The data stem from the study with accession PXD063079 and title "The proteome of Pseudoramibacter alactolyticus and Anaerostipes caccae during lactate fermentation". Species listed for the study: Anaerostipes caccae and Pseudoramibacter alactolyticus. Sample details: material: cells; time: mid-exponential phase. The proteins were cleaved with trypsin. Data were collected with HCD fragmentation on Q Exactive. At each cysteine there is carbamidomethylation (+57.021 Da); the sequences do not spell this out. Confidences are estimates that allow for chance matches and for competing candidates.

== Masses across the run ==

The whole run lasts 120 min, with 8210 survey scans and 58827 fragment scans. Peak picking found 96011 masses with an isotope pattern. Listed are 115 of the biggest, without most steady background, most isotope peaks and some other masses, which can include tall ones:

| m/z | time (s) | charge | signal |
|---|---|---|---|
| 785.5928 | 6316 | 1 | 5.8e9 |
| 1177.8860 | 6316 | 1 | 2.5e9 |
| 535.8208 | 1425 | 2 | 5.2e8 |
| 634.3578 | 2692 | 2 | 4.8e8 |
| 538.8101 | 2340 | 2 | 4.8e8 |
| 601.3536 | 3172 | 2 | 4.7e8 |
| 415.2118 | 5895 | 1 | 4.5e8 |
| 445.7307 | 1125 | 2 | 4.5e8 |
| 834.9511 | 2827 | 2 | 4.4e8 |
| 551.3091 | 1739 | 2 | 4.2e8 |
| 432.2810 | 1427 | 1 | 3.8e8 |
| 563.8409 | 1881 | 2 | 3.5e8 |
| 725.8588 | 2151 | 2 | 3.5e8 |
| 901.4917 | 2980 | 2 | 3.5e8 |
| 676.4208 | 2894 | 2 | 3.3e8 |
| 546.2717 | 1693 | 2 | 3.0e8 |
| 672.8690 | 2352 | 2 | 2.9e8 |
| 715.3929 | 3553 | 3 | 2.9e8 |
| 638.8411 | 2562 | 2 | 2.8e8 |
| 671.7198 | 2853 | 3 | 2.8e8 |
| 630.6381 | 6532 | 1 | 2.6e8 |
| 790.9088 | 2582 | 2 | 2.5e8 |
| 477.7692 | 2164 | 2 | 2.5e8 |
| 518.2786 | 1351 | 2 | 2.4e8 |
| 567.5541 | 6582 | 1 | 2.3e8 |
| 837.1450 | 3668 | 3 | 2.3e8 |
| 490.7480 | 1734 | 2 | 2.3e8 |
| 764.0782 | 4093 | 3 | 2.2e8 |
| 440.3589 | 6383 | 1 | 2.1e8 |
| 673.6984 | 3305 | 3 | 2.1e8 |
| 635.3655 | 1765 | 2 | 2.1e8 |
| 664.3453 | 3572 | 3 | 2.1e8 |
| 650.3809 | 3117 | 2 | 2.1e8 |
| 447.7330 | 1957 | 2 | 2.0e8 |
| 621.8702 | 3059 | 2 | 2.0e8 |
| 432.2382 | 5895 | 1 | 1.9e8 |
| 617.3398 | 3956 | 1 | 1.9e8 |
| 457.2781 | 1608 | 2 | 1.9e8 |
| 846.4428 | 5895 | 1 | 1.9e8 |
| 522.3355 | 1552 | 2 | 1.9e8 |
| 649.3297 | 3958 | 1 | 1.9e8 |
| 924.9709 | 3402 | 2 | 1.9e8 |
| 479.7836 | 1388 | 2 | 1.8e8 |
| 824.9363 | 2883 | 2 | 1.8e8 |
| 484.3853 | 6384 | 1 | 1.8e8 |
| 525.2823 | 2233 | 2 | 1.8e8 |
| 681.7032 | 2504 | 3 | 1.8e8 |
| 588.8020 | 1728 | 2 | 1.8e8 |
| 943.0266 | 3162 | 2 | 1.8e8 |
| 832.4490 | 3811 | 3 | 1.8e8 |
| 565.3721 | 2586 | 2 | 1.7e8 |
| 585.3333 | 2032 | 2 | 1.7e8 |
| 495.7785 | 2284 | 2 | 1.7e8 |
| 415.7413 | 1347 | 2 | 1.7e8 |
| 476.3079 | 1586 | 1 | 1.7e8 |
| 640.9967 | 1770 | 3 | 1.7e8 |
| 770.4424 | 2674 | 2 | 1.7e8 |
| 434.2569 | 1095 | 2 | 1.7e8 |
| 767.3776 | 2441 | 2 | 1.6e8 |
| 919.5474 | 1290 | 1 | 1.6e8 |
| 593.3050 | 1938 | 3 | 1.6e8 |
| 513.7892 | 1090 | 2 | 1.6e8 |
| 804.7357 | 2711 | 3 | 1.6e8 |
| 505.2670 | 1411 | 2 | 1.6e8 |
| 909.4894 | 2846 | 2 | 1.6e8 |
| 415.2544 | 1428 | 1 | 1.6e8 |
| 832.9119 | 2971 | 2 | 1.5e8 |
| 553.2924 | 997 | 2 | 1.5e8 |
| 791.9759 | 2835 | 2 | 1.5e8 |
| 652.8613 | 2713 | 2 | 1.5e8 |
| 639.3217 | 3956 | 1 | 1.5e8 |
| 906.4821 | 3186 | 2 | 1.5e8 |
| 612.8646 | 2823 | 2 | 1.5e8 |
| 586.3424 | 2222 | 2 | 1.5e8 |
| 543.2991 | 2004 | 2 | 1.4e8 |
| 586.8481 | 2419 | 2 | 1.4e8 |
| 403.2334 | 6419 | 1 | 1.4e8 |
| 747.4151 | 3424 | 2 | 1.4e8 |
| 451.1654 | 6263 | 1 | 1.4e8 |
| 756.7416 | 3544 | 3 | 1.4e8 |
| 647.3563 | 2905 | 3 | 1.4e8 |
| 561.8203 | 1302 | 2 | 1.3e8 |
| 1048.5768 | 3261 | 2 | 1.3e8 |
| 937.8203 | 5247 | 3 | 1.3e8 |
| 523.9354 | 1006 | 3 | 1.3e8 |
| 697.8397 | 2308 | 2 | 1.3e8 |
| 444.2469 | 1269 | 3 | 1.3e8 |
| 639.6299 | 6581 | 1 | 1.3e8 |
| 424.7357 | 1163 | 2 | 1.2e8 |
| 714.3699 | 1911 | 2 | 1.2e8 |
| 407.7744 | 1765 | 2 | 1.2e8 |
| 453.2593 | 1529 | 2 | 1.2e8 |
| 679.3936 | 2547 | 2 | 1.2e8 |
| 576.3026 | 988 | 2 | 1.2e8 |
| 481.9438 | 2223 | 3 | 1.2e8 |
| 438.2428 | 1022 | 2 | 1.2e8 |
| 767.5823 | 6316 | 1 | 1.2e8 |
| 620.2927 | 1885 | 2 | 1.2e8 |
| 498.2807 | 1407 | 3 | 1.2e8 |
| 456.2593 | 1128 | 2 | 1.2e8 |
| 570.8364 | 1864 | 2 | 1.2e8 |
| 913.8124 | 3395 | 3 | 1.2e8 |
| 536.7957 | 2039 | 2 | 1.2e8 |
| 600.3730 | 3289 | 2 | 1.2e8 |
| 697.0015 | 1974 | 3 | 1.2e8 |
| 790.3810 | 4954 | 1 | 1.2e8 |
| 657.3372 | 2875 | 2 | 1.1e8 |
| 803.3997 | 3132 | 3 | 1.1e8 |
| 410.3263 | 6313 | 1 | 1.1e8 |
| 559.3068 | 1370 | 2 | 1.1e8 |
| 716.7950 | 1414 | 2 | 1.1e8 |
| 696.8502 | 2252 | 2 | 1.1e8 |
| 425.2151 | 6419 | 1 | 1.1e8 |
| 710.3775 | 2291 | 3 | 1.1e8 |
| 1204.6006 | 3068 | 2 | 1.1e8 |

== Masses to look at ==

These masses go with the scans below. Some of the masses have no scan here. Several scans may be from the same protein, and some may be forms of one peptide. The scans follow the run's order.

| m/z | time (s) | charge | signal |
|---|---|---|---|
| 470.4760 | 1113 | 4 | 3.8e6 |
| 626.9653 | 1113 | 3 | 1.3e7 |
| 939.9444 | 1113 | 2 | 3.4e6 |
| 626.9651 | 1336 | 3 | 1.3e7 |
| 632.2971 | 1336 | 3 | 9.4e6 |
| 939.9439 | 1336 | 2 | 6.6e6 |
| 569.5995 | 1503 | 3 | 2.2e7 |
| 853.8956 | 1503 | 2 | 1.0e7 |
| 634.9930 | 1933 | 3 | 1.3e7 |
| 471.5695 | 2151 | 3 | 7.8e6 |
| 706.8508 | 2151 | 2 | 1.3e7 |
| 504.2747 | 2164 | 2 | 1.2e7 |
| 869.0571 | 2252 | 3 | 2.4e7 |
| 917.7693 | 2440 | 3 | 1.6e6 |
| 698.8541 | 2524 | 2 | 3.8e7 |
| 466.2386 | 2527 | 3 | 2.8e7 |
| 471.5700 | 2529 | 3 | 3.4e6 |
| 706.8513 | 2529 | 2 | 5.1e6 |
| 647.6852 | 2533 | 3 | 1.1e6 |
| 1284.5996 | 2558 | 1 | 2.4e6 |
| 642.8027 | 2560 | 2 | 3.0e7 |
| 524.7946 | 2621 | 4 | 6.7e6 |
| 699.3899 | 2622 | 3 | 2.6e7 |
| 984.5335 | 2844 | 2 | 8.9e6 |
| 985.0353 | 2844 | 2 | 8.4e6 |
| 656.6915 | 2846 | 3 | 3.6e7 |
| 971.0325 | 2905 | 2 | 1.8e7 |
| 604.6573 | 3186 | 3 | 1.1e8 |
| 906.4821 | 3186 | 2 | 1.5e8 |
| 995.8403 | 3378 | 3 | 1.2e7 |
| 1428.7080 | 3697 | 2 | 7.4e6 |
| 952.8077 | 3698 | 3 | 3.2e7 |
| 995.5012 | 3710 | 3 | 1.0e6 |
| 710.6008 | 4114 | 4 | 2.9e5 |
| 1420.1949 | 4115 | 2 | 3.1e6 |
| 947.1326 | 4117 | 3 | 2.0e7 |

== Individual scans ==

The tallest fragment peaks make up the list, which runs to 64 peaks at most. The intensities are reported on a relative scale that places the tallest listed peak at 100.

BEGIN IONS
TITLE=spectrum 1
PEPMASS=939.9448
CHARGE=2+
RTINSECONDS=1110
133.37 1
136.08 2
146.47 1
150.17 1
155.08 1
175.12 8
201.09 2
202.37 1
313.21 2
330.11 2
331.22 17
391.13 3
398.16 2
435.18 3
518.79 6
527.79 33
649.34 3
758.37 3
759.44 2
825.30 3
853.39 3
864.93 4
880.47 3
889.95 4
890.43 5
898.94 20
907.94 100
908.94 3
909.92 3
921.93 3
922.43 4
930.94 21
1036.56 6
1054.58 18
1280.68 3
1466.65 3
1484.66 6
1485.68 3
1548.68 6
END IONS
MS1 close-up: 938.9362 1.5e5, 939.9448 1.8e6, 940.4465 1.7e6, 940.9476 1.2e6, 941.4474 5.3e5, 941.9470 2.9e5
Peak identities: 175.12 [y1]; 331.22 [y2]; 759.44 [y6]; 1054.58 [y9]; 527.79 [y9^2]; 649.34 [y12^2]; 758.37 [y14^2]; 201.09 [b2]; 435.18 [b4]; 825.30 [b8]; 1548.68 [b15]; 313.21 [y2-18]; 1036.56 [y9-18]; 518.79 [y9-18^2]; 1484.66 [b15-64]; 907.94 [p-64^2]; 930.94 [p-18^2]; 391.13 [int(M[Oxidation]GAD)]; 136.08 [Imm-Y]
Peptide call: EAYAM[Oxidation]GADHGTLISDRR (prob. 0.99)

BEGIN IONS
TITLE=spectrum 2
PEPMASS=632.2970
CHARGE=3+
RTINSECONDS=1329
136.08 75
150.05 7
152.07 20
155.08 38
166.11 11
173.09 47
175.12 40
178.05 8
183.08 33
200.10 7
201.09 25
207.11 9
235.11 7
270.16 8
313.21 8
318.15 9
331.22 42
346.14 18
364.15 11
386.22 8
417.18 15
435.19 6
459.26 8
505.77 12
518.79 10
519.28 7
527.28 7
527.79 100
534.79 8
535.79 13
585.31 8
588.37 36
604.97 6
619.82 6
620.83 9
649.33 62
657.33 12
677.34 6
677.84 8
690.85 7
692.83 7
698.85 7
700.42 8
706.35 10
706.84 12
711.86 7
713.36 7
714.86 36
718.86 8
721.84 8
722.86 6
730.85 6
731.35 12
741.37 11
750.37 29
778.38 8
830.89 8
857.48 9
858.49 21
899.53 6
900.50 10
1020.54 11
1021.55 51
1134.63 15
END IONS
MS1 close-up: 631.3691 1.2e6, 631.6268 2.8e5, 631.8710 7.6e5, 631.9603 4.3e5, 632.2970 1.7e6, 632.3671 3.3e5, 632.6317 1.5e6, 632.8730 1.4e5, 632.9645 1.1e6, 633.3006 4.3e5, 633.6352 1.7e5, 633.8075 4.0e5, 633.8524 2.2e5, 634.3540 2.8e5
Peak identities: none made
Peptide call: no reliable match

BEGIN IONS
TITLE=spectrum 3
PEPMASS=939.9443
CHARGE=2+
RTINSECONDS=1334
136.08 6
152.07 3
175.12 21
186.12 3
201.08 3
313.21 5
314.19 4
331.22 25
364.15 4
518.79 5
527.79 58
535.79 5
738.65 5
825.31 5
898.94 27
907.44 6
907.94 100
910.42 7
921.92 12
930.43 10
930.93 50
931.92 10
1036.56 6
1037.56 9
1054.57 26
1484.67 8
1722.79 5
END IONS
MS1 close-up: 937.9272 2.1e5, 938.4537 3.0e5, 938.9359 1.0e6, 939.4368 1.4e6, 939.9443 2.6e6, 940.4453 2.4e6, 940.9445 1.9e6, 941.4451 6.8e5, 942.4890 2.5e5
The same precursor as scan 1, but 4 min later. Recurring here: that scan's b2, b8, y1, y2, y9 and y9^2.
Peak identities: 175.12 [y1]; 331.22 [y2]; 1054.57 [y9]; 527.79 [y9^2]; 201.08 [b2]; 364.15 [b3]; 825.31 [b8]; 313.21 [y2-18]; 314.19 [y2-17]; 1036.56 [y9-18]; 1037.56 [y9-17]; 518.79 [y9-18^2]; 1484.67 [b15-64]; 907.94 [p-64^2]; 930.93 [p-18^2]; 136.08 [Imm-Y]
Peptide call: EAYAM[Oxidation]GADHGTLISDRR (prob. 0.90)

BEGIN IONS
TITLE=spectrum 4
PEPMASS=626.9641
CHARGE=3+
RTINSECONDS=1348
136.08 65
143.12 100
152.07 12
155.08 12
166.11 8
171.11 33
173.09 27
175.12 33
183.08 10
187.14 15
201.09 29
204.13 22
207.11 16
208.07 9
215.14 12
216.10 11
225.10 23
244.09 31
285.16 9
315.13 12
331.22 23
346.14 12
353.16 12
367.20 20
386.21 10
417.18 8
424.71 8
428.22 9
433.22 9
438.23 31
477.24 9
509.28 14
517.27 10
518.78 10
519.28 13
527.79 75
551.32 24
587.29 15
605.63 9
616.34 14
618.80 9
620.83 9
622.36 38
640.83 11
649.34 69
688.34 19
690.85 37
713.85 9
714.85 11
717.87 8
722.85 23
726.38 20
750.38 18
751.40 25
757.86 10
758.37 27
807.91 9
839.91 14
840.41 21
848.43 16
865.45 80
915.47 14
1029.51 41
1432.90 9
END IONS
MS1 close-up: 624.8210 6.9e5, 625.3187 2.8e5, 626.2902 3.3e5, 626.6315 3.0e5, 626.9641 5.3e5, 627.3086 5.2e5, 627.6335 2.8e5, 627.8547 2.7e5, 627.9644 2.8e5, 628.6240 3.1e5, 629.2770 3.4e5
The same neutral mass as scan 3, at another charge and at about the same time. Shared peaks include that scan's b2, y1, y2 and y9^2.
Peak identities: 175.12 [y1]; 331.22 [y2]; 166.11 [y2^2]; 527.79 [y9^2]; 620.83 [y11^2]; 649.34 [y12^2]; 722.85 [y13^2]; 758.37 [y14^2]; 839.91 [y15^2]; 201.09 [b2]; 518.78 [y9-18^2]; 519.28 [y9-17^2]; 640.83 [y12-17^2]; 690.85 [y13-64^2]; 713.85 [y13-18^2]; 726.38 [y14-64^2]; 807.91 [y15-64^2]; 183.08 [b2-18]; 346.14 [b3-18]; 417.18 [b4-18]; 173.09 [a2]; 244.09 [int(GAD)]; 136.08 [Imm-Y]; 840.41 [y15^2 M+1]
Peptide call: EAYAM[Oxidation]GADHGTLISDRR (prob. 0.99)

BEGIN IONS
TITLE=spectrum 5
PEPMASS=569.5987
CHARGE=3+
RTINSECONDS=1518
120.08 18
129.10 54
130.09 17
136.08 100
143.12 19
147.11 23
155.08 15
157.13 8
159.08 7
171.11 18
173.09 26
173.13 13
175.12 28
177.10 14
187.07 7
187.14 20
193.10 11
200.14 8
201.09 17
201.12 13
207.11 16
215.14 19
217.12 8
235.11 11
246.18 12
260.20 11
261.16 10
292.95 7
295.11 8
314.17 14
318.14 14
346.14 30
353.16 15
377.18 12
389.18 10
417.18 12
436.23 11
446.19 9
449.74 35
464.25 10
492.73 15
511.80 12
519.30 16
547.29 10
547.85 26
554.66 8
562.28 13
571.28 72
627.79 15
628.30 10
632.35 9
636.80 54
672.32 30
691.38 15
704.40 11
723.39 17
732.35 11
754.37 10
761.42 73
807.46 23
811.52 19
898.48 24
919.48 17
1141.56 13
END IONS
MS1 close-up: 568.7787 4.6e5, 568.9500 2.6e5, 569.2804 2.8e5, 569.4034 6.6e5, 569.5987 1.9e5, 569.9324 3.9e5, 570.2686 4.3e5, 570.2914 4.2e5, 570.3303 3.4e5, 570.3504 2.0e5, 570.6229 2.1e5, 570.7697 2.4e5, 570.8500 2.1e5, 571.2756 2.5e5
Compared with scan 4, this peptide measures about 172.10 Da lighter. Recurring here: that scan's b2 and y1. Moved by the same mass, divided by the ion's charge: that scan's y13^2 to 636.80 (y12^2 here), y14^2 to 672.32 (y13^2 here).
Peak identities: 175.12 [y1]; 377.18 [y3]; 761.42 [y7]; 898.48 [y8]; 449.74 [y8^2]; 1141.56 [y11]; 571.28 [y11^2]; 636.80 [y12^2]; 672.32 [y13^2]; 201.09 [b2]; 562.28 [y11-18^2]; 627.79 [y12-18^2]; 346.14 [b3-18]; 417.18 [b4-18]; 173.09 [a2]; 159.08 [int(GT)]; 173.13 [int(IS-28)]; 187.07 [int(AD)]; 187.14 [int(TL-28)]; 201.12 [int(IS)]; 207.11 [int(AY-28)]; 215.14 [int(TL)]; 235.11 [int(AY)]; 136.08 [Imm-Y]
Peptide call: EAYAMGADHGTLISDR (prob. 0.99)

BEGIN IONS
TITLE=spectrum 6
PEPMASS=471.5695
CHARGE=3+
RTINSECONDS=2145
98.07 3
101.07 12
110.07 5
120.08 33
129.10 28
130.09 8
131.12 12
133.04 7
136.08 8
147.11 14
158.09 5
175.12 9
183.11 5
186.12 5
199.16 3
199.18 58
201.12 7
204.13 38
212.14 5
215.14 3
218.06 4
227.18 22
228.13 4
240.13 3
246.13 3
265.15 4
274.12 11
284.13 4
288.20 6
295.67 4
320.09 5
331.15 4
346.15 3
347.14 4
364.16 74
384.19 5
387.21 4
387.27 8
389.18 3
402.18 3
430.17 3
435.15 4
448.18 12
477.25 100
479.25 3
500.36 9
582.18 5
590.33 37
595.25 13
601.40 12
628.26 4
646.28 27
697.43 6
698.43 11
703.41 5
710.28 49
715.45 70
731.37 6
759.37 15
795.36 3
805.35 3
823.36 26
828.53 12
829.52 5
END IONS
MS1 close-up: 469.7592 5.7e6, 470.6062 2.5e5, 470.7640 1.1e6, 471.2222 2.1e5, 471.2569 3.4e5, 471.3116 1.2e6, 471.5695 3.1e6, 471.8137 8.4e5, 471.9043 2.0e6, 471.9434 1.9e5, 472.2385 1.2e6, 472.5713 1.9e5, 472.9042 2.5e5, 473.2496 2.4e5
Peak identities: 147.11 [y1]; 204.13 [y2]; 364.16 [y3]; 477.25 [y4]; 590.33 [y5]; 295.67 [y5^2]; 703.41 [y6]; 448.18 [b4]; 595.25 [b5]; 710.28 [b6]; 823.36 [b7]; 129.10 [y1-18]; 130.09 [y1-17]; 186.12 [y2-18]; 346.15 [y3-18]; 347.14 [y3-17]; 212.14 [b2-64]; 384.19 [b4-64]; 430.17 [b4-18]; 646.28 [b6-64]; 759.37 [b7-64]; 805.35 [b7-18]; 795.36 [a7]; 199.18 [int(LI-28)]; 218.06 [int(CG)]; 227.18 [int(LI)]; 246.13 [int(LC-28)]; 274.12 [int(LC)]; 320.09 [int(M[Oxidation]GD)]; 331.15 [int(LCG)]; 387.21 [int(ILC)]; 435.15 [int(GDFD)]; 120.08 [Imm-F]; 133.04 [Imm-C(cam)]
Peptide call: KM[Oxidation]GDFDLILCGK (prob. 0.99)

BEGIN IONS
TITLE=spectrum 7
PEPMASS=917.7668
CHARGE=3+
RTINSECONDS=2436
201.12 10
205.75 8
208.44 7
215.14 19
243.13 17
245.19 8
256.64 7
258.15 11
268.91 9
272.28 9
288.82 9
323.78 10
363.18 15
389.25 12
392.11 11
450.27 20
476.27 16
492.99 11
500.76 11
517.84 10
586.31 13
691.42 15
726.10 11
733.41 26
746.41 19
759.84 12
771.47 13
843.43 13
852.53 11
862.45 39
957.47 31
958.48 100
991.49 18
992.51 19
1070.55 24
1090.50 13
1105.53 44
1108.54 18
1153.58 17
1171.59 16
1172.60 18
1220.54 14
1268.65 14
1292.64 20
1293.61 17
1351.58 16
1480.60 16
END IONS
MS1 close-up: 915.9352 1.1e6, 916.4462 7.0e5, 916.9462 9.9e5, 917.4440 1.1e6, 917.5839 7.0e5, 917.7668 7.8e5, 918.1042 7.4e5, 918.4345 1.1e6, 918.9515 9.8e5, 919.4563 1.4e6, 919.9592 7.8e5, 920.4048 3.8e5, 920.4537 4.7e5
Peak identities: 389.25 [y3]; 746.41 [y6]; 958.48 [y8]; 1105.53 [y9]; 1220.54 [y10]; 1351.58 [y11]; 1480.60 [y12]; 843.43 [b8]; 957.47 [b9]; 1070.55 [b10]; 1171.59 [b11]; 586.31 [b11^2]; 1153.58 [b11-18]; 201.12 [int(TV)]; 215.14 [int(IT)]; 243.13 [int(IE)]; 1172.60 [b11 M+1]
Peptide call: KITEADGQNITVEMDM[Oxidation]PDDIEITR selected as M+1 (prob. 0.90)

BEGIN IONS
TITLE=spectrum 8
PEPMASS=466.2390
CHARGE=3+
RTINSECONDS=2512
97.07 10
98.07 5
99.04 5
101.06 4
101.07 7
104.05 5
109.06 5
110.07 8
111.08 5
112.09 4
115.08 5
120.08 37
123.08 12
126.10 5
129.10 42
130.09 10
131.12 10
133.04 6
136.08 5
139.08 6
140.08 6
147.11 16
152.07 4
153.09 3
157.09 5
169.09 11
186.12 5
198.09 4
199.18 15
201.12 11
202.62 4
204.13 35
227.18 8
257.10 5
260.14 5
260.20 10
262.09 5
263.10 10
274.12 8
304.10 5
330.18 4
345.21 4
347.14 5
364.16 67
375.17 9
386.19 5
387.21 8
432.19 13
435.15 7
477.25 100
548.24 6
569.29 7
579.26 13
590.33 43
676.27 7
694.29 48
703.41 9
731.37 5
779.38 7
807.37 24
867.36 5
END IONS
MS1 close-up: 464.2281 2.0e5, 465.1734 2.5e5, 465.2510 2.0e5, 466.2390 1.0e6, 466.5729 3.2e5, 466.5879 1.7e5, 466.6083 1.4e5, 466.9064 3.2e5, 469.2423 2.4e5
Relative to scan 6, this peptide measures about 15.99 Da lighter. Shared peaks include that scan's y1, y2, y3, y4, y5 and y6. Moved by the same mass: that scan's b4 to 432.19, b5 to 579.26, b6 to 694.29, b7 to 807.37.
Peak identities: 147.11 [y1]; 204.13 [y2]; 364.16 [y3]; 477.25 [y4]; 590.33 [y5]; 703.41 [y6]; 260.14 [b2]; 432.19 [b4]; 579.26 [b5]; 694.29 [b6]; 807.37 [b7]; 129.10 [y1-18]; 130.09 [y1-17]; 186.12 [y2-18]; 347.14 [y3-17]; 676.27 [b6-18]; 779.38 [a7]; 199.18 [int(LI-28)]; 227.18 [int(LI)]; 263.10 [int(DF)]; 274.12 [int(LC)]; 304.10 [int(MGD)]; 387.21 [int(ILC)]; 435.15 [int(GDFD)]; 104.05 [Imm-M]; 120.08 [Imm-F]; 133.04 [Imm-C(cam)]
Peptide call: KMGDFDLILCGK (prob. 0.99)

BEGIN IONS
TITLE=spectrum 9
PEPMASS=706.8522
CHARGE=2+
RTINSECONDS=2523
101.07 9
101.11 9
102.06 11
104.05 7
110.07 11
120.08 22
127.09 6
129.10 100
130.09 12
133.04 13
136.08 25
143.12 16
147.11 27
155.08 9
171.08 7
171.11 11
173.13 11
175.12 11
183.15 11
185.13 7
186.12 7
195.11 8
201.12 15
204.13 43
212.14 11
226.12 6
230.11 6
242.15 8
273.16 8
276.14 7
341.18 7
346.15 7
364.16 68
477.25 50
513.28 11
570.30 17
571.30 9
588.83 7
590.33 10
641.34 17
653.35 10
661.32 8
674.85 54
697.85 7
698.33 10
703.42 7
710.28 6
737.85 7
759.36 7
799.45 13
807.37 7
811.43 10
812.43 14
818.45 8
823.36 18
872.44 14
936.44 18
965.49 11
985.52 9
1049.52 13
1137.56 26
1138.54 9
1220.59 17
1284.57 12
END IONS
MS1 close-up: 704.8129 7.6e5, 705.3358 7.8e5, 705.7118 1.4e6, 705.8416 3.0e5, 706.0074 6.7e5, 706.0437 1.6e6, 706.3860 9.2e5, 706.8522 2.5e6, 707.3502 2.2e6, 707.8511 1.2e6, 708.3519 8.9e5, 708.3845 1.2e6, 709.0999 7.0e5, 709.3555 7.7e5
Same neutral mass as scan 6, in a different charge state, but 6 min later. The peaks in common include scan 6's b6, b7, y1, y2, y3, y4, y5 and y6.
Peak identities: 147.11 [y1]; 204.13 [y2]; 364.16 [y3]; 477.25 [y4]; 590.33 [y5]; 703.42 [y6]; 818.45 [y7]; 965.49 [y8]; 1137.56 [y10]; 1284.57 [y11]; 276.14 [b2]; 710.28 [b6]; 823.36 [b7]; 936.44 [b8]; 1049.52 [b9]; 129.10 [y1-18]; 130.09 [y1-17]; 186.12 [y2-18]; 346.15 [y3-18]; 1220.59 [y11-64]; 212.14 [b2-64]; 101.11 [a1]; 674.85 [p-64^2]; 697.85 [p-18^2]; 698.33 [p-17^2]; 104.05 [Imm-M]; 120.08 [Imm-F]; 133.04 [Imm-C(cam)]
Peptide call: KM[Oxidation]GDFDLILCGK (prob. 0.99)

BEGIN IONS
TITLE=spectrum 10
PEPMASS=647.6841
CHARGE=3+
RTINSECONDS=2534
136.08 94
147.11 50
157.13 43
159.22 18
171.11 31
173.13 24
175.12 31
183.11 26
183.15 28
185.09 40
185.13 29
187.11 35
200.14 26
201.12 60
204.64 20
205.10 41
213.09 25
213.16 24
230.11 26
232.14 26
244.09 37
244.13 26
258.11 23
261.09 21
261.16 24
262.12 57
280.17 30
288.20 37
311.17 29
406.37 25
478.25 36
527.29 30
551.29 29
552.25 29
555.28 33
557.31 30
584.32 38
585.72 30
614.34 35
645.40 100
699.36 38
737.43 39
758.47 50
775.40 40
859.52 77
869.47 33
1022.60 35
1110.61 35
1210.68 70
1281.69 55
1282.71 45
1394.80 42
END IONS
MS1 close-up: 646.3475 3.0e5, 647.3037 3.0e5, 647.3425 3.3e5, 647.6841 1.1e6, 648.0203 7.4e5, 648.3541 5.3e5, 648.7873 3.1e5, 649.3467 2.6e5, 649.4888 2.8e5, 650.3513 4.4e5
Peak identities: 147.11 [y1]; 645.40 [y6]; 758.47 [y7]; 859.52 [y8]; 1022.60 [y9]; 1210.68 [y11]; 1281.69 [y12]; 1394.80 [y13]; 205.10 [b2]; 262.12 [b3]; 244.09 [int(GAD)]; 258.11 [int(AQ[Deamidated]G)]; 136.08 [Imm-Y]
Peptide call: FGGADVLATSYTLAQ[Deamidated]GIKK (prob. 0.90)

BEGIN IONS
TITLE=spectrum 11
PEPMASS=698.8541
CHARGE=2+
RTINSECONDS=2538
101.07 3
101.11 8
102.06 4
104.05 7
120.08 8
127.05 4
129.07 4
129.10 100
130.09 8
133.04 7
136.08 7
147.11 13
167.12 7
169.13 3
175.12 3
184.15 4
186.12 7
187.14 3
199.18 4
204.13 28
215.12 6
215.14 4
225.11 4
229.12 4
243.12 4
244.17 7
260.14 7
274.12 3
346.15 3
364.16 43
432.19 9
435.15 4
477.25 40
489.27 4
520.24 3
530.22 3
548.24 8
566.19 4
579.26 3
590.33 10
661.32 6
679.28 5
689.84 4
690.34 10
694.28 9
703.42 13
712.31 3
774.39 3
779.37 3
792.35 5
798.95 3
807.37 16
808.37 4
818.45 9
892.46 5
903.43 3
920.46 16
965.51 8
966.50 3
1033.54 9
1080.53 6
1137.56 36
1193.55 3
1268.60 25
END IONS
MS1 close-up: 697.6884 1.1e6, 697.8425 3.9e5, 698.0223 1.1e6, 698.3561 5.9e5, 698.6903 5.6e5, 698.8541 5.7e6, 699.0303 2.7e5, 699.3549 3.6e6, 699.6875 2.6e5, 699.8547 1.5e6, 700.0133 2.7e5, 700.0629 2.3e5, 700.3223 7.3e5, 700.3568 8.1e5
Same neutral mass as scan 8, in a different charge state and at about the same time. Shared peaks include scan 8's b6, b7, y1, y2, y3, y4, y5 and y6.
Peak identities: 147.11 [y1]; 204.13 [y2]; 364.16 [y3]; 477.25 [y4]; 590.33 [y5]; 703.42 [y6]; 818.45 [y7]; 965.51 [y8]; 1080.53 [y9]; 1137.56 [y10]; 1268.60 [y11]; 260.14 [b2]; 432.19 [b4]; 579.26 [b5]; 694.28 [b6]; 807.37 [b7]; 920.46 [b8]; 1033.54 [b9]; 1193.55 [b10]; 129.10 [y1-18]; 130.09 [y1-17]; 186.12 [y2-18]; 346.15 [y3-18]; 243.12 [b2-17]; 903.43 [b8-17]; 101.11 [a1]; 779.37 [a7]; 892.46 [a8]; 689.84 [p-18^2]; 690.34 [p-17^2]; 229.12 [int(DL)]; 274.12 [int(LC)]; 435.15 [int(GDFD)]; 489.27 [int(FDLI)]; 104.05 [Imm-M]; 120.08 [Imm-F]; 133.04 [Imm-C(cam)]
Peptide call: KMGDFDLILCGK (prob. 0.99)

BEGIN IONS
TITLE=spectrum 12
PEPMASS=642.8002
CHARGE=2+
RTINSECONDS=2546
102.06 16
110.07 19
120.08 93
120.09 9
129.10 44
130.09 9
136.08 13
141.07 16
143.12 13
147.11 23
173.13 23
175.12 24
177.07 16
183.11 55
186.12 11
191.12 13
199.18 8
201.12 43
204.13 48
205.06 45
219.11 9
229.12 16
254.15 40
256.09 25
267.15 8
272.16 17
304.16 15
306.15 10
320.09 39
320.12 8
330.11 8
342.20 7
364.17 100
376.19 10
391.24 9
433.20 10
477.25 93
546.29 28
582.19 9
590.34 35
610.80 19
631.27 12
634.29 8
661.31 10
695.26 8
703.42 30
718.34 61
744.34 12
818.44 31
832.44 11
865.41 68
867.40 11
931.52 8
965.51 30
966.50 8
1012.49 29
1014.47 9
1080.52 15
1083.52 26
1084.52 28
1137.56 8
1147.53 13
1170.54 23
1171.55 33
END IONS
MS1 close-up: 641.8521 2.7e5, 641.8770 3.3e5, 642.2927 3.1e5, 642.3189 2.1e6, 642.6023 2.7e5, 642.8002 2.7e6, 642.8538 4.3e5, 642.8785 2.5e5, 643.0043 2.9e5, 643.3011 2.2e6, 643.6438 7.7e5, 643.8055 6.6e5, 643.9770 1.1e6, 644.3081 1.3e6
Against scan 6, the neutral mass is about 128.10 Da lighter. Shared peaks include scan 6's y1, y2, y3, y4, y5 and y6. Moved by the same mass: that scan's b4 to 320.09 (b3 here), b6 to 582.19 (b5 here).
Peak identities: 147.11 [y1]; 204.13 [y2]; 364.17 [y3]; 477.25 [y4]; 590.34 [y5]; 703.42 [y6]; 818.44 [y7]; 965.51 [y8]; 1137.56 [y10]; 205.06 [b2]; 320.09 [b3]; 582.19 [b5]; 129.10 [y1-18]; 130.09 [y1-17]; 186.12 [y2-18]; 141.07 [b2-64]; 256.09 [b3-64]; 177.07 [a2]; 610.80 [p-64^2]; 634.29 [p-17^2]; 229.12 [int(DL)]; 320.12 [int(GDF)]; 342.20 [int(DLI)]; 376.19 [int(FDL)]; 120.08 [Imm-F]
Peptide call: M[Oxidation]GDFDLILCGK (prob. 0.90)
Likely also present: ISAFFGDLEER, 2+, precursor 642.32. Ions: 175.12 [y1]; 201.12 [b2]; 272.16 [b3]; 304.16 [y2]; 433.20 [y3]; 546.29 [y4]; 661.31 [y5]; 718.34 [y6]; 865.41 [y7]; 1170.54 [y10]

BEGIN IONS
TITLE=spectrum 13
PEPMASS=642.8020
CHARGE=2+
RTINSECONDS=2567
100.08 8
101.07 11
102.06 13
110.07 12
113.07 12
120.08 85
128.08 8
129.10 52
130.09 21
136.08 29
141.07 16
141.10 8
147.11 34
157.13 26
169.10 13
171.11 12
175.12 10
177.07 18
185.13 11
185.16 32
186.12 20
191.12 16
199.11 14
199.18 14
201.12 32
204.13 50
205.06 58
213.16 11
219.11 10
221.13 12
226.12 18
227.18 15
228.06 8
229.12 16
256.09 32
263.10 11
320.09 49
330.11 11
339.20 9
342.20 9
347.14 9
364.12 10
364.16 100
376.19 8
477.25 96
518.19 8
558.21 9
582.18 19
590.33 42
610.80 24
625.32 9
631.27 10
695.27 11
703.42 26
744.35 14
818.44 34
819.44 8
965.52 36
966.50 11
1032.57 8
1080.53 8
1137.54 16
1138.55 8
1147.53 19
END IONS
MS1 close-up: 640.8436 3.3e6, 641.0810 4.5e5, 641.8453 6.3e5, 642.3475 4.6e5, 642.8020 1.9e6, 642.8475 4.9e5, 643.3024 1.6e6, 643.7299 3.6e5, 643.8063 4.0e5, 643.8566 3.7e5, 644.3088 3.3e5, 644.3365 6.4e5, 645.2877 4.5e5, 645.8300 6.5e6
The same precursor as scan 12 and at about the same time. Recurring here: scan 12's y1, y2, y3, y4, y5, y6, y7 and y8.
Peak identities: 147.11 [y1]; 204.13 [y2]; 364.16 [y3]; 477.25 [y4]; 590.33 [y5]; 703.42 [y6]; 818.44 [y7]; 965.52 [y8]; 1080.53 [y9]; 205.06 [b2]; 320.09 [b3]; 582.18 [b5]; 695.27 [b6]; 129.10 [y1-18]; 130.09 [y1-17]; 186.12 [y2-18]; 347.14 [y3-17]; 141.07 [b2-64]; 256.09 [b3-64]; 518.19 [b5-64]; 631.27 [b6-64]; 177.07 [a2]; 610.80 [p-64^2]; 199.18 [int(LI-28)]; 201.12 [int(DL-28)]; 227.18 [int(LI)]; 229.12 [int(DL)]; 263.10 [int(DF)]; 342.20 [int(DLI)]; 376.19 [int(FDL)]; 120.08 [Imm-F]
Peptide call: M[Oxidation]GDFDLILCGK (prob. 0.99)

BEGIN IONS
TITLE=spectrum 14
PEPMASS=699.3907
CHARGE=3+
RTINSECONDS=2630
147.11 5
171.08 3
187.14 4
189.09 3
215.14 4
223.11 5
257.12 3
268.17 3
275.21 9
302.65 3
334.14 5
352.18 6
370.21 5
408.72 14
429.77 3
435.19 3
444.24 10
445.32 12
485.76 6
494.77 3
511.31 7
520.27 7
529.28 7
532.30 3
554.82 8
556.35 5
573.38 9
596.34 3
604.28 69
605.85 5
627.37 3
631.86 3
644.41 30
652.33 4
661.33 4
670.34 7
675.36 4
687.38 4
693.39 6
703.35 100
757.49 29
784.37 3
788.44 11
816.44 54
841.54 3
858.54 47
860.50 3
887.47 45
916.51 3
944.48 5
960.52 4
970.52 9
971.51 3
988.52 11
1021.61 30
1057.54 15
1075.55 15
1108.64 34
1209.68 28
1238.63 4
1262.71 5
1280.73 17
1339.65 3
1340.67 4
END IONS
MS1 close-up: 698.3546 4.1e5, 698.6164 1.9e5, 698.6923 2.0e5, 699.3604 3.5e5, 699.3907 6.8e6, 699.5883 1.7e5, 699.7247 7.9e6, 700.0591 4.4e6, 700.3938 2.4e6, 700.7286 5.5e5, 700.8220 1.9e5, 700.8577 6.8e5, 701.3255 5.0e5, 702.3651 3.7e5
Peak identities: 147.11 [y1]; 275.21 [y2]; 445.32 [y4]; 573.38 [y5]; 644.41 [y6]; 757.49 [y7]; 858.54 [y8]; 429.77 [y8^2]; 1021.61 [y9]; 511.31 [y9^2]; 1108.64 [y10]; 554.82 [y10^2]; 1209.68 [y11]; 1280.73 [y12]; 970.52 [y19^2]; 604.28 [b6]; 302.65 [b6^2]; 703.35 [b7]; 352.18 [b7^2]; 816.44 [b8]; 408.72 [b8^2]; 887.47 [b9]; 444.24 [b9^2]; 988.52 [b10]; 494.77 [b10^2]; 1075.55 [b11]; 1238.63 [b12]; 670.34 [b13^2]; 556.35 [y5-17]; 596.34 [y11-18^2]; 1262.71 [y12-18]; 631.86 [y12-18^2]; 971.51 [b10-17]; 485.76 [b10-18^2]; 1057.54 [b11-18]; 529.28 [b11-18^2]; 661.33 [b13-18^2]; 675.36 [a7]; 788.44 [a8]; 693.39 [p-18^3]; 171.08 [int(TS-18)]; 187.14 [int(TL-28)]; 189.09 [int(TS)]; 215.14 [int(TL)]; 257.12 [int(AQG)]; 370.21 [int(LAQG)]
Peptide call: RFGGADVLATSYTLAQGIKK (prob. 0.99)

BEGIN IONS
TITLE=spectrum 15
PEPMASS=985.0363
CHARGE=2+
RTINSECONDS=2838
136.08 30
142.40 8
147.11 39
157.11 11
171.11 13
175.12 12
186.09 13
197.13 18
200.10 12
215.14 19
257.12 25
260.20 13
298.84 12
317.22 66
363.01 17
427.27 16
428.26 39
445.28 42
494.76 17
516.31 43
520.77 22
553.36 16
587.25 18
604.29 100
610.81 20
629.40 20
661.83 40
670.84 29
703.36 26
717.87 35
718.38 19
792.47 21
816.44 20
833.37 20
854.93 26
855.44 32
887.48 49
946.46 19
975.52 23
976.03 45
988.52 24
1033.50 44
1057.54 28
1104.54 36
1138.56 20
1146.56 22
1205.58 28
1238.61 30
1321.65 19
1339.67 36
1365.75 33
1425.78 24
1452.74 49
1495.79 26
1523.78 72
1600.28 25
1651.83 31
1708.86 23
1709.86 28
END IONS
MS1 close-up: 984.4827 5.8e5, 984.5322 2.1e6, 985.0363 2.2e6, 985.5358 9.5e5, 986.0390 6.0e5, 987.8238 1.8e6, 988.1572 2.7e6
Peak identities: 147.11 [y1]; 260.20 [y2]; 317.22 [y3]; 445.28 [y4]; 516.31 [y5]; 629.40 [y6]; 604.29 [b6]; 703.36 [b7]; 816.44 [b8]; 887.48 [b9]; 988.52 [b10]; 494.76 [b10^2]; 1238.61 [b12]; 1339.67 [b13]; 1452.74 [b14]; 1523.78 [b15]; 1651.83 [b16]; 1708.86 [b17]; 854.93 [b17^2]; 427.27 [y4-18]; 428.26 [y4-17]; 587.25 [b6-17]; 1057.54 [b11-18]; 610.81 [b12-18^2]; 1321.65 [b13-18]; 661.83 [b13-17^2]; 717.87 [b14-18^2]; 1495.79 [a15]; 975.52 [p-18^2]; 976.03 [p-17^2]; 171.11 [int(GI)]; 186.09 [int(QG)]; 197.13 [int(TL-18)]; 200.10 [int(AQ)]; 215.14 [int(TL)]; 257.12 [int(AQG)]; 136.08 [Imm-Y]; 1709.86 [b17 M+1]
Peptide call: RFGGADVLATSYTLAQGIK selected as M+1 (prob. 0.99)

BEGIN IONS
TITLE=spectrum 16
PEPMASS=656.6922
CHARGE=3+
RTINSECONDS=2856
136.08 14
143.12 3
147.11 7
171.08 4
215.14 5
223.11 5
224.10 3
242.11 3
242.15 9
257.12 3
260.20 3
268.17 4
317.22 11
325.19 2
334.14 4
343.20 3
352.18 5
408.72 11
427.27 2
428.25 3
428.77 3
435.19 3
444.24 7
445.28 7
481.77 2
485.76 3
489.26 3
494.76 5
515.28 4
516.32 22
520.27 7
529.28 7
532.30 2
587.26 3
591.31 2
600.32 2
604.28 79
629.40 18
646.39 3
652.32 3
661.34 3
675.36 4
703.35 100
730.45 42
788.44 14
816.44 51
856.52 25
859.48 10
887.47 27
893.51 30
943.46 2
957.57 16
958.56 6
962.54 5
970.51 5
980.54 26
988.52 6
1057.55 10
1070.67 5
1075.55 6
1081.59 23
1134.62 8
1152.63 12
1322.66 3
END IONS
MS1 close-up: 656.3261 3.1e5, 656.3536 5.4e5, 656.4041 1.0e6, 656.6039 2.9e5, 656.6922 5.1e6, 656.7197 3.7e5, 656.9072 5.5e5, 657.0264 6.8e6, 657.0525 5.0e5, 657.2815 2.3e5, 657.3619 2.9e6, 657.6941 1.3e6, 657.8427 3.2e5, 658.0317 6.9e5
Compared with scan 14, the neutral mass is about 128.10 Da lighter. Recurring here: scan 14's b8, b8^2, b9, b9^2, b10, b10^2, b11 and y1. Moved by the same mass: that scan's y4 to 317.22 (y3 here), y5 to 445.28 (y4 here), y6 to 516.32 (y5 here), y7 to 629.40 (y6 here), y8 to 730.45 (y7 here).
Peak identities: 147.11 [y1]; 260.20 [y2]; 317.22 [y3]; 445.28 [y4]; 516.32 [y5]; 629.40 [y6]; 730.45 [y7]; 893.51 [y8]; 980.54 [y9]; 1081.59 [y10]; 1152.63 [y11]; 489.26 [b5]; 604.28 [b6]; 703.35 [b7]; 352.18 [b7^2]; 816.44 [b8]; 408.72 [b8^2]; 887.47 [b9]; 444.24 [b9^2]; 988.52 [b10]; 494.76 [b10^2]; 1075.55 [b11]; 428.25 [y4-17]; 962.54 [y9-18]; 481.77 [y9-18^2]; 532.30 [y10-18^2]; 1134.62 [y11-18]; 587.26 [b6-17]; 970.51 [b10-18]; 485.76 [b10-18^2]; 1057.55 [b11-18]; 529.28 [b11-18^2]; 661.34 [b13-18^2]; 675.36 [a7]; 788.44 [a8]; 859.48 [a9]; 215.14 [int(TL)]; 257.12 [int(AQG)]; 136.08 [Imm-Y]
Peptide call: RFGGADVLATSYTLAQGIK (prob. 0.99)

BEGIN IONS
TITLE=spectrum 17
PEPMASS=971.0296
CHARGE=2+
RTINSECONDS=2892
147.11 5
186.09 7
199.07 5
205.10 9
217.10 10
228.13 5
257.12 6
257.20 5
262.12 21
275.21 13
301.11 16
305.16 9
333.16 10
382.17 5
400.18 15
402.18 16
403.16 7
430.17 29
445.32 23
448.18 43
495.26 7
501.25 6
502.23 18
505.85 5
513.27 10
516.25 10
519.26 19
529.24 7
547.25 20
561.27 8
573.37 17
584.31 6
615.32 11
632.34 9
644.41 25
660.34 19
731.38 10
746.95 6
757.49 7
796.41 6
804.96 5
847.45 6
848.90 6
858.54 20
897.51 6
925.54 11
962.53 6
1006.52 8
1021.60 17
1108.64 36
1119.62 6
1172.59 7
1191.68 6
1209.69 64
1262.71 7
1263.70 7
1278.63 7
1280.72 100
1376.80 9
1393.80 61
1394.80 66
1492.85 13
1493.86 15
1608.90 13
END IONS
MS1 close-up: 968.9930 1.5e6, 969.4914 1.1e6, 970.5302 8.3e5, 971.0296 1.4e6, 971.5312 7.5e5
Peak identities: 147.11 [y1]; 275.21 [y2]; 445.32 [y4]; 573.37 [y5]; 644.41 [y6]; 757.49 [y7]; 858.54 [y8]; 1021.60 [y9]; 1108.64 [y10]; 1209.69 [y11]; 1280.72 [y12]; 1393.80 [y13]; 1492.85 [y14]; 746.95 [y14^2]; 205.10 [b2]; 262.12 [b3]; 333.16 [b4]; 448.18 [b5]; 547.25 [b6]; 660.34 [b7]; 731.38 [b8]; 257.20 [y2-18]; 1191.68 [y11-18]; 1262.71 [y12-18]; 1263.70 [y12-17]; 1376.80 [y13-17]; 430.17 [b5-18]; 529.24 [b6-18]; 1278.63 [b13-18]; 305.16 [a4]; 519.26 [a6]; 632.34 [a7]; 186.09 [int(QG)]; 257.12 [int(AQG)]; 301.11 [int(GGAD)]; 1394.80 [y13 M+1]; 1493.86 [y14 M+1]
Peptide call: FGGADVLATSYTLAQGIKK selected as M+1 (prob. 0.99)

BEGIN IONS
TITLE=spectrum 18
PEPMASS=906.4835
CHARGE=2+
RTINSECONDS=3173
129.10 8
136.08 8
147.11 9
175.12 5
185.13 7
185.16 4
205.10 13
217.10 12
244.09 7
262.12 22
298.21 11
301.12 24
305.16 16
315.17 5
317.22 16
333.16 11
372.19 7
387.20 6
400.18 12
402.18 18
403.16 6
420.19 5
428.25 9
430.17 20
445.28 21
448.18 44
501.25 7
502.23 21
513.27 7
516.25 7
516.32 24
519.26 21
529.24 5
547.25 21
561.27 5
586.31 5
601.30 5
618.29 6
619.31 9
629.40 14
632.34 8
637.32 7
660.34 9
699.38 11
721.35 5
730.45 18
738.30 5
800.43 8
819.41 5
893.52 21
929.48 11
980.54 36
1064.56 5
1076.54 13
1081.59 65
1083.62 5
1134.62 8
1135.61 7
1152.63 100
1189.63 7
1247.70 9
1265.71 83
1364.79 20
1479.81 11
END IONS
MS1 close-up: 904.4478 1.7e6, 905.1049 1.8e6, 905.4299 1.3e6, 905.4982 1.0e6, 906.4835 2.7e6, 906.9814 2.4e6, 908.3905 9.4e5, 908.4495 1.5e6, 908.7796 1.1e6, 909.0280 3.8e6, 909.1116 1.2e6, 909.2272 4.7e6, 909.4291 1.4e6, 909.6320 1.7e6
Relative to scan 16, this peptide measures about 156.10 Da lighter. The peaks in common include that scan's y4, y5, y6, y7, y8, y9, y10 and y11. Moved by the same mass: that scan's b5 to 333.16 (b4 here), b6 to 448.18 (b5 here), b7 to 547.25 (b6 here), b8 to 660.34 (b7 here).
Peak identities: 147.11 [y1]; 317.22 [y3]; 445.28 [y4]; 516.32 [y5]; 629.40 [y6]; 730.45 [y7]; 893.52 [y8]; 980.54 [y9]; 1081.59 [y10]; 1152.63 [y11]; 1265.71 [y12]; 1364.79 [y13]; 1479.81 [y14]; 205.10 [b2]; 262.12 [b3]; 333.16 [b4]; 448.18 [b5]; 547.25 [b6]; 660.34 [b7]; 129.10 [y1-18]; 428.25 [y4-17]; 1064.56 [y10-17]; 1134.62 [y11-18]; 1135.61 [y11-17]; 1247.70 [y12-18]; 430.17 [b5-18]; 529.24 [b6-18]; 305.16 [a4]; 420.19 [a5]; 519.26 [a6]; 632.34 [a7]; 185.13 [int(LA)]; 244.09 [int(GAD)]; 301.12 [int(GGAD)]; 136.08 [Imm-Y]
Peptide call: FGGADVLATSYTLAQGIK (prob. 0.99)

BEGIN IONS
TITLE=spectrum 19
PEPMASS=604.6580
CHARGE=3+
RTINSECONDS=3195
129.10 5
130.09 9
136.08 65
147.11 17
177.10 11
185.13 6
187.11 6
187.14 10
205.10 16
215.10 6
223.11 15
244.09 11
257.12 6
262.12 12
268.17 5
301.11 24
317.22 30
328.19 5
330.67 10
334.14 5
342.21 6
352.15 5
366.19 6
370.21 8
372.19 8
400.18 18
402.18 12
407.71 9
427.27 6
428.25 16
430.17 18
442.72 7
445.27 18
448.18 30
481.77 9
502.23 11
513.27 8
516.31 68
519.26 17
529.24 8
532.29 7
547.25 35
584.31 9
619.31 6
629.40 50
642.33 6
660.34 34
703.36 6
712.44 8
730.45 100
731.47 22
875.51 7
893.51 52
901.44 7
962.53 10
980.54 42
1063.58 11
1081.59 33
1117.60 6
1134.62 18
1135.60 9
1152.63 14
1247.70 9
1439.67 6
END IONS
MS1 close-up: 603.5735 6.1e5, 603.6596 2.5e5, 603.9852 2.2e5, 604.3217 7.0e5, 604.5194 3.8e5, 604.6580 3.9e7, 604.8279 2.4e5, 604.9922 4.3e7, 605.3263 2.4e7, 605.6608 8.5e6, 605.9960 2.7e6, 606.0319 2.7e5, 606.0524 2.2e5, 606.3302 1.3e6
The same neutral mass as scan 18, at another charge and at about the same time. Shared peaks include scan 18's y4, y5, y6, y7, y8, y9, y10 and y11.
Peak identities: 147.11 [y1]; 317.22 [y3]; 445.27 [y4]; 516.31 [y5]; 629.40 [y6]; 730.45 [y7]; 893.51 [y8]; 980.54 [y9]; 1081.59 [y10]; 1152.63 [y11]; 205.10 [b2]; 262.12 [b3]; 448.18 [b5]; 547.25 [b6]; 660.34 [b7]; 129.10 [y1-18]; 130.09 [y1-17]; 428.25 [y4-17]; 712.44 [y7-18]; 875.51 [y8-18]; 962.53 [y9-18]; 481.77 [y9-18^2]; 1063.58 [y10-18]; 532.29 [y10-18^2]; 1134.62 [y11-18]; 1135.60 [y11-17]; 1247.70 [y12-18]; 430.17 [b5-18]; 529.24 [b6-18]; 642.33 [b7-18]; 901.44 [b10-18]; 177.10 [a2]; 519.26 [a6]; 185.13 [int(LA)]; 187.11 [int(DV-28)]; 215.10 [int(DV)]; 244.09 [int(GAD)]; 257.12 [int(AQG)]; 301.11 [int(GGAD)]; 328.19 [int(DVL)]; 334.14 [int(TSY-18)]; 352.15 [int(TSY)]; 370.21 [int(LAQG)]; 136.08 [Imm-Y]
Peptide call: FGGADVLATSYTLAQGIK (prob. 0.99)

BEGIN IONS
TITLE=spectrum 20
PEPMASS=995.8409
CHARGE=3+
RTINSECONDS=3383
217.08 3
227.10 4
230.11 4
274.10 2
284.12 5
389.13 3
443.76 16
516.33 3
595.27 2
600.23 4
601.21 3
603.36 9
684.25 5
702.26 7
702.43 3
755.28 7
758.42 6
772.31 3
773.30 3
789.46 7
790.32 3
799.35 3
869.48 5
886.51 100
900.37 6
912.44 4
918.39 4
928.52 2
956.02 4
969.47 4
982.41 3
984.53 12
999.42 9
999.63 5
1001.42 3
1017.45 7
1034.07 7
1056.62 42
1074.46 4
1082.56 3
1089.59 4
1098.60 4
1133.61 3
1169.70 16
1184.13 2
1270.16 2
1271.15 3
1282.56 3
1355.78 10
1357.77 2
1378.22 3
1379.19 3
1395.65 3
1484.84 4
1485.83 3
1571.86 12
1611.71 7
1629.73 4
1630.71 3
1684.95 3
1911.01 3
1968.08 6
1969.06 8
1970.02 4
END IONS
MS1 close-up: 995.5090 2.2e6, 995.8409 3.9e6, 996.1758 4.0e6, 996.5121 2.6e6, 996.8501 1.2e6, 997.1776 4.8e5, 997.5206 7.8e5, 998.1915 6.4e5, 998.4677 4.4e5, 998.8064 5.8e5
Peak identities: 516.33 [y4]; 603.36 [y5]; 702.43 [y6]; 789.46 [y7]; 886.51 [y8]; 443.76 [y8^2]; 1056.62 [y10]; 1169.70 [y11]; 1355.78 [y12]; 1484.84 [y13]; 1571.86 [y14]; 1684.95 [y15]; 1911.01 [y17]; 956.02 [y17^2]; 1968.08 [y18]; 984.53 [y18^2]; 1034.07 [y19^2]; 1133.61 [y21^2]; 1184.13 [y22^2]; 1270.16 [y24^2]; 1378.22 [y26^2]; 230.11 [b2]; 790.32 [b8]; 918.39 [b9]; 1017.45 [b10]; 1074.46 [b11]; 1629.73 [b16]; 869.48 [y8-17]; 1089.59 [y20-17^2]; 600.23 [b6-18]; 601.21 [b6-17]; 702.26 [b7-17]; 772.31 [b8-18]; 773.30 [b8-17]; 900.37 [b9-18]; 999.42 [b10-18]; 1282.56 [b13-18]; 1395.65 [b14-18]; 1611.71 [b16-18]; 217.08 [int(TD)]; 227.10 [int(PE)]; 274.10 [int(TDG)]; 284.12 [int(GPE)]; 389.13 [int(TDGD)]
Peptide call: QTTDGDTAQVGPEISEWLGIPSVSNVRK selected as M+1 (prob. 0.99)

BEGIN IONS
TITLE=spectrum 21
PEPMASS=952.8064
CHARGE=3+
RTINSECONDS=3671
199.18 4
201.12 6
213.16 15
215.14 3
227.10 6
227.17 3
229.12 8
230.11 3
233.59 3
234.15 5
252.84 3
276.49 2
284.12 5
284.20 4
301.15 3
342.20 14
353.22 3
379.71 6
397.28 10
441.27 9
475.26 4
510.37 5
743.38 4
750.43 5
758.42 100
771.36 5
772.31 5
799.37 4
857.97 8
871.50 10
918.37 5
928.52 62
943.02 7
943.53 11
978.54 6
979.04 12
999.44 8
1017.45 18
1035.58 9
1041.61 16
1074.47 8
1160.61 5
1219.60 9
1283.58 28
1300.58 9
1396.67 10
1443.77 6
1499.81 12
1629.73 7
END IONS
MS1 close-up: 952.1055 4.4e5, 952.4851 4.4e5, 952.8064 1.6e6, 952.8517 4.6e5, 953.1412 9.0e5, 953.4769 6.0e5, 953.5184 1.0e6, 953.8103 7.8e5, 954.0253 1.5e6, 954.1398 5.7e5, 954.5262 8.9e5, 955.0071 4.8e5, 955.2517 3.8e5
Peak identities: 475.26 [y4]; 758.42 [y7]; 379.71 [y7^2]; 871.50 [y8]; 928.52 [y9]; 1041.61 [y10]; 1443.77 [y13]; 230.11 [b2]; 918.37 [b9]; 1017.45 [b10]; 1074.47 [b11]; 1300.58 [b13]; 1629.73 [b16]; 772.31 [b8-18]; 999.44 [b10-18]; 201.12 [int(IS)]; 227.10 [int(PE)]; 284.12 [int(GPE)]; 284.20 [int(LGI)]; 301.15 [int(TAQ)]
Peptide call: QTTDGDTAQVGPEISEWLGIPSVSNVR (prob. 0.90)

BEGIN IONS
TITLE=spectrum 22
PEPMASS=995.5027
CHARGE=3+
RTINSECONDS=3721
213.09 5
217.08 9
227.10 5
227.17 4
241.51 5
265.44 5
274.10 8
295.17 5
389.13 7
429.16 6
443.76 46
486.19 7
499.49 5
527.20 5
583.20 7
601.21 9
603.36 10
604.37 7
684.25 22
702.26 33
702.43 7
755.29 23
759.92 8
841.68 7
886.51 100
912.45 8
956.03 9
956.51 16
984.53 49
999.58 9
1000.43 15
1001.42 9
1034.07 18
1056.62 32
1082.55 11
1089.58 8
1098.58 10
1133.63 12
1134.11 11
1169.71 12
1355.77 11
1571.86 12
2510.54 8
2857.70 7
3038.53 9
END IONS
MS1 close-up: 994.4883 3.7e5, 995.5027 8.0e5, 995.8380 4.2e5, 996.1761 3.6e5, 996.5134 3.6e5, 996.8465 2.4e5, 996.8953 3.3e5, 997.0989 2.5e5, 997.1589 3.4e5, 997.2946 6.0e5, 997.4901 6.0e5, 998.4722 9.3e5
Relative to scan 21, the neutral mass is about 128.09 Da heavier. Shifted by that mass, divided by the ion's charge: scan 21's y4 to 603.36 (y5 here), y7 to 886.51 (y8 here), y7^2 to 443.76 (y8^2 here), y8 to 999.58 (y9 here), y9 to 1056.62 (y10 here).
Peak identities: 603.36 [y5]; 702.43 [y6]; 886.51 [y8]; 443.76 [y8^2]; 999.58 [y9]; 1056.62 [y10]; 1169.71 [y11]; 1355.77 [y12]; 1571.86 [y14]; 956.03 [y17^2]; 984.53 [y18^2]; 1034.07 [y19^2]; 1133.63 [y21^2]; 1089.58 [y20-17^2]; 213.09 [b2-17]; 429.16 [b4-17]; 486.19 [b5-17]; 601.21 [b6-17]; 702.26 [b7-17]; 1000.43 [b10-17]; 217.08 [int(TD)]; 227.10 [int(PE)]; 274.10 [int(TDG)]; 389.13 [int(TDGD)]
Peptide call: QTTDGDTAQVGPEISEWLGIPSVSNVRK (prob. 0.90)

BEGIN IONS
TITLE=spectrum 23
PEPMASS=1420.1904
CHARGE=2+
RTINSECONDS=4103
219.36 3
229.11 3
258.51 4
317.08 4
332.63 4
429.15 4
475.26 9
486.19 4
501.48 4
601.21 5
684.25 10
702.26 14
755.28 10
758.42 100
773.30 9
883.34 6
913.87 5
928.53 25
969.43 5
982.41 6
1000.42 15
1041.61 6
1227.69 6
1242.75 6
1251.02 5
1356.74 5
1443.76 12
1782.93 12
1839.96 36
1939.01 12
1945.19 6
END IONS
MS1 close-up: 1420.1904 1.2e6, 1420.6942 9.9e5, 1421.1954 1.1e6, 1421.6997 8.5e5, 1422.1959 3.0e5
Relative to scan 21, this peptide measures about 17.03 Da lighter. Recurring here: that scan's y4, y7, y9, y10 and y13. Moved by the same mass: scan 21's b10 to 1000.42.
Peak identities: 475.26 [y4]; 758.42 [y7]; 928.53 [y9]; 1041.61 [y10]; 1227.69 [y11]; 1356.74 [y12]; 1443.76 [y13]; 1782.93 [y16]; 1839.96 [y17]; 1939.01 [y18]; 486.19 [b5]; 601.21 [b6]; 702.26 [b7]; 773.30 [b8]; 1000.42 [b10]; 684.25 [b7-18]; 755.28 [b8-18]; 883.34 [b9-18]; 982.41 [b10-18]
Peptide call: [Gln->pyro-Glu]-QTTDGDTAQVGPEISEWLGIPSVSNVR (prob. 0.99)

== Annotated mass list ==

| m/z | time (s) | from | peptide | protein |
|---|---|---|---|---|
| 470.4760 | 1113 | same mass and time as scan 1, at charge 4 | EAYAM[Oxidation]GADHGTLISDRR | Electron transfer flavoprotein small subunit (B0MCQ9) |
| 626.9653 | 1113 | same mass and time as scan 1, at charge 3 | EAYAM[Oxidation]GADHGTLISDRR | Electron transfer flavoprotein small subunit (B0MCQ9) |
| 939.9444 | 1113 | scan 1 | EAYAM[Oxidation]GADHGTLISDRR | Electron transfer flavoprotein small subunit (B0MCQ9) |
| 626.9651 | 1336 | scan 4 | EAYAM[Oxidation]GADHGTLISDRR | Electron transfer flavoprotein small subunit (B0MCQ9) |
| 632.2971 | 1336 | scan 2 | unknown | - |
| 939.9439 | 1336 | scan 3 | EAYAM[Oxidation]GADHGTLISDRR | Electron transfer flavoprotein small subunit (B0MCQ9) |
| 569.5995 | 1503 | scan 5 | EAYAMGADHGTLISDR | Electron transfer flavoprotein small subunit (B0MCQ9) |
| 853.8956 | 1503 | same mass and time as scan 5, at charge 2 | EAYAMGADHGTLISDR | Electron transfer flavoprotein small subunit (B0MCQ9) |
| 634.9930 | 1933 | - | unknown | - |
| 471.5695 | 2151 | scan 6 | KM[Oxidation]GDFDLILCGK | Electron transfer flavoprotein small subunit (B0MCQ9) |
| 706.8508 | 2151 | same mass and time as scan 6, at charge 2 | KM[Oxidation]GDFDLILCGK | Electron transfer flavoprotein small subunit (B0MCQ9) |
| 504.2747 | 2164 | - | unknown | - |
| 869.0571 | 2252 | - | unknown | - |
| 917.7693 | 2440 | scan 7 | KITEADGQNITVEMDM[Oxidation]PDDIEITR selected as M+1 | Electron transfer flavoprotein small subunit (B0MCQ9) |
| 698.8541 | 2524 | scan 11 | KMGDFDLILCGK | Electron transfer flavoprotein small subunit (B0MCQ9) |
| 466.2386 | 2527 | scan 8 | KMGDFDLILCGK | Electron transfer flavoprotein small subunit (B0MCQ9) |
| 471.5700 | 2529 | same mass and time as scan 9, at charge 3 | KM[Oxidation]GDFDLILCGK | Electron transfer flavoprotein small subunit (B0MCQ9) |
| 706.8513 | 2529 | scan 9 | KM[Oxidation]GDFDLILCGK | Electron transfer flavoprotein small subunit (B0MCQ9) |
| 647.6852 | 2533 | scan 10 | FGGADVLATSYTLAQ[Deamidated]GIKK | Electron transfer flavoprotein small subunit (B0MCQ9) |
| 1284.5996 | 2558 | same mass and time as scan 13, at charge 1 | M[Oxidation]GDFDLILCGK | Electron transfer flavoprotein small subunit (B0MCQ9) |
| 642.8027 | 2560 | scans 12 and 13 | M[Oxidation]GDFDLILCGK | Electron transfer flavoprotein small subunit (B0MCQ9) |
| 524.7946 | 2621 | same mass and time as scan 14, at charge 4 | RFGGADVLATSYTLAQGIKK | Electron transfer flavoprotein small subunit (B0MCQ9) |
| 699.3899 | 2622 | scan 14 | RFGGADVLATSYTLAQGIKK | Electron transfer flavoprotein small subunit (B0MCQ9) |
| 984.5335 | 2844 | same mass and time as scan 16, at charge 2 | RFGGADVLATSYTLAQGIK | Electron transfer flavoprotein small subunit (B0MCQ9) |
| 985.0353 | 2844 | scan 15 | RFGGADVLATSYTLAQGIK selected as M+1 | Electron transfer flavoprotein small subunit (B0MCQ9) |
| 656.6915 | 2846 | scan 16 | RFGGADVLATSYTLAQGIK | Electron transfer flavoprotein small subunit (B0MCQ9) |
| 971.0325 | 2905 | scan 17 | FGGADVLATSYTLAQGIKK selected as M+1 | Electron transfer flavoprotein small subunit (B0MCQ9) |
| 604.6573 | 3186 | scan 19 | FGGADVLATSYTLAQGIK | Electron transfer flavoprotein small subunit (B0MCQ9) |
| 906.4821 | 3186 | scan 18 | FGGADVLATSYTLAQGIK | Electron transfer flavoprotein small subunit (B0MCQ9) |
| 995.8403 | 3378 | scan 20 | QTTDGDTAQVGPEISEWLGIPSVSNVRK selected as M+1 | Electron transfer flavoprotein small subunit (B0MCQ9) |
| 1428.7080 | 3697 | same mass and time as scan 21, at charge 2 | QTTDGDTAQVGPEISEWLGIPSVSNVR | Electron transfer flavoprotein small subunit (B0MCQ9) |
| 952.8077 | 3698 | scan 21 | QTTDGDTAQVGPEISEWLGIPSVSNVR | Electron transfer flavoprotein small subunit (B0MCQ9) |
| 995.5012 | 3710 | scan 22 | QTTDGDTAQVGPEISEWLGIPSVSNVRK | Electron transfer flavoprotein small subunit (B0MCQ9) |
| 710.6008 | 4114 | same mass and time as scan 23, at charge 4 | [Gln->pyro-Glu]-QTTDGDTAQVGPEISEWLGIPSVSNVR | Electron transfer flavoprotein small subunit (B0MCQ9) |
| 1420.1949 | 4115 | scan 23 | [Gln->pyro-Glu]-QTTDGDTAQVGPEISEWLGIPSVSNVR | Electron transfer flavoprotein small subunit (B0MCQ9) |
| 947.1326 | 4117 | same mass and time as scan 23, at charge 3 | [Gln->pyro-Glu]-QTTDGDTAQVGPEISEWLGIPSVSNVR | Electron transfer flavoprotein small subunit (B0MCQ9) |

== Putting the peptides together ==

- Scans 1, 3, 4, 5, 6, 7, 8, 9, 10, 11, 12, 13, 14, 15, 16, 17, 18, 19, 20, 21, 22 and 23: 11 peptides of Electron transfer flavoprotein small subunit (ANACAC_01351, B0MCQ9, Anaerostipes caccae). These scans cover residues 96-193 of its 286 residues.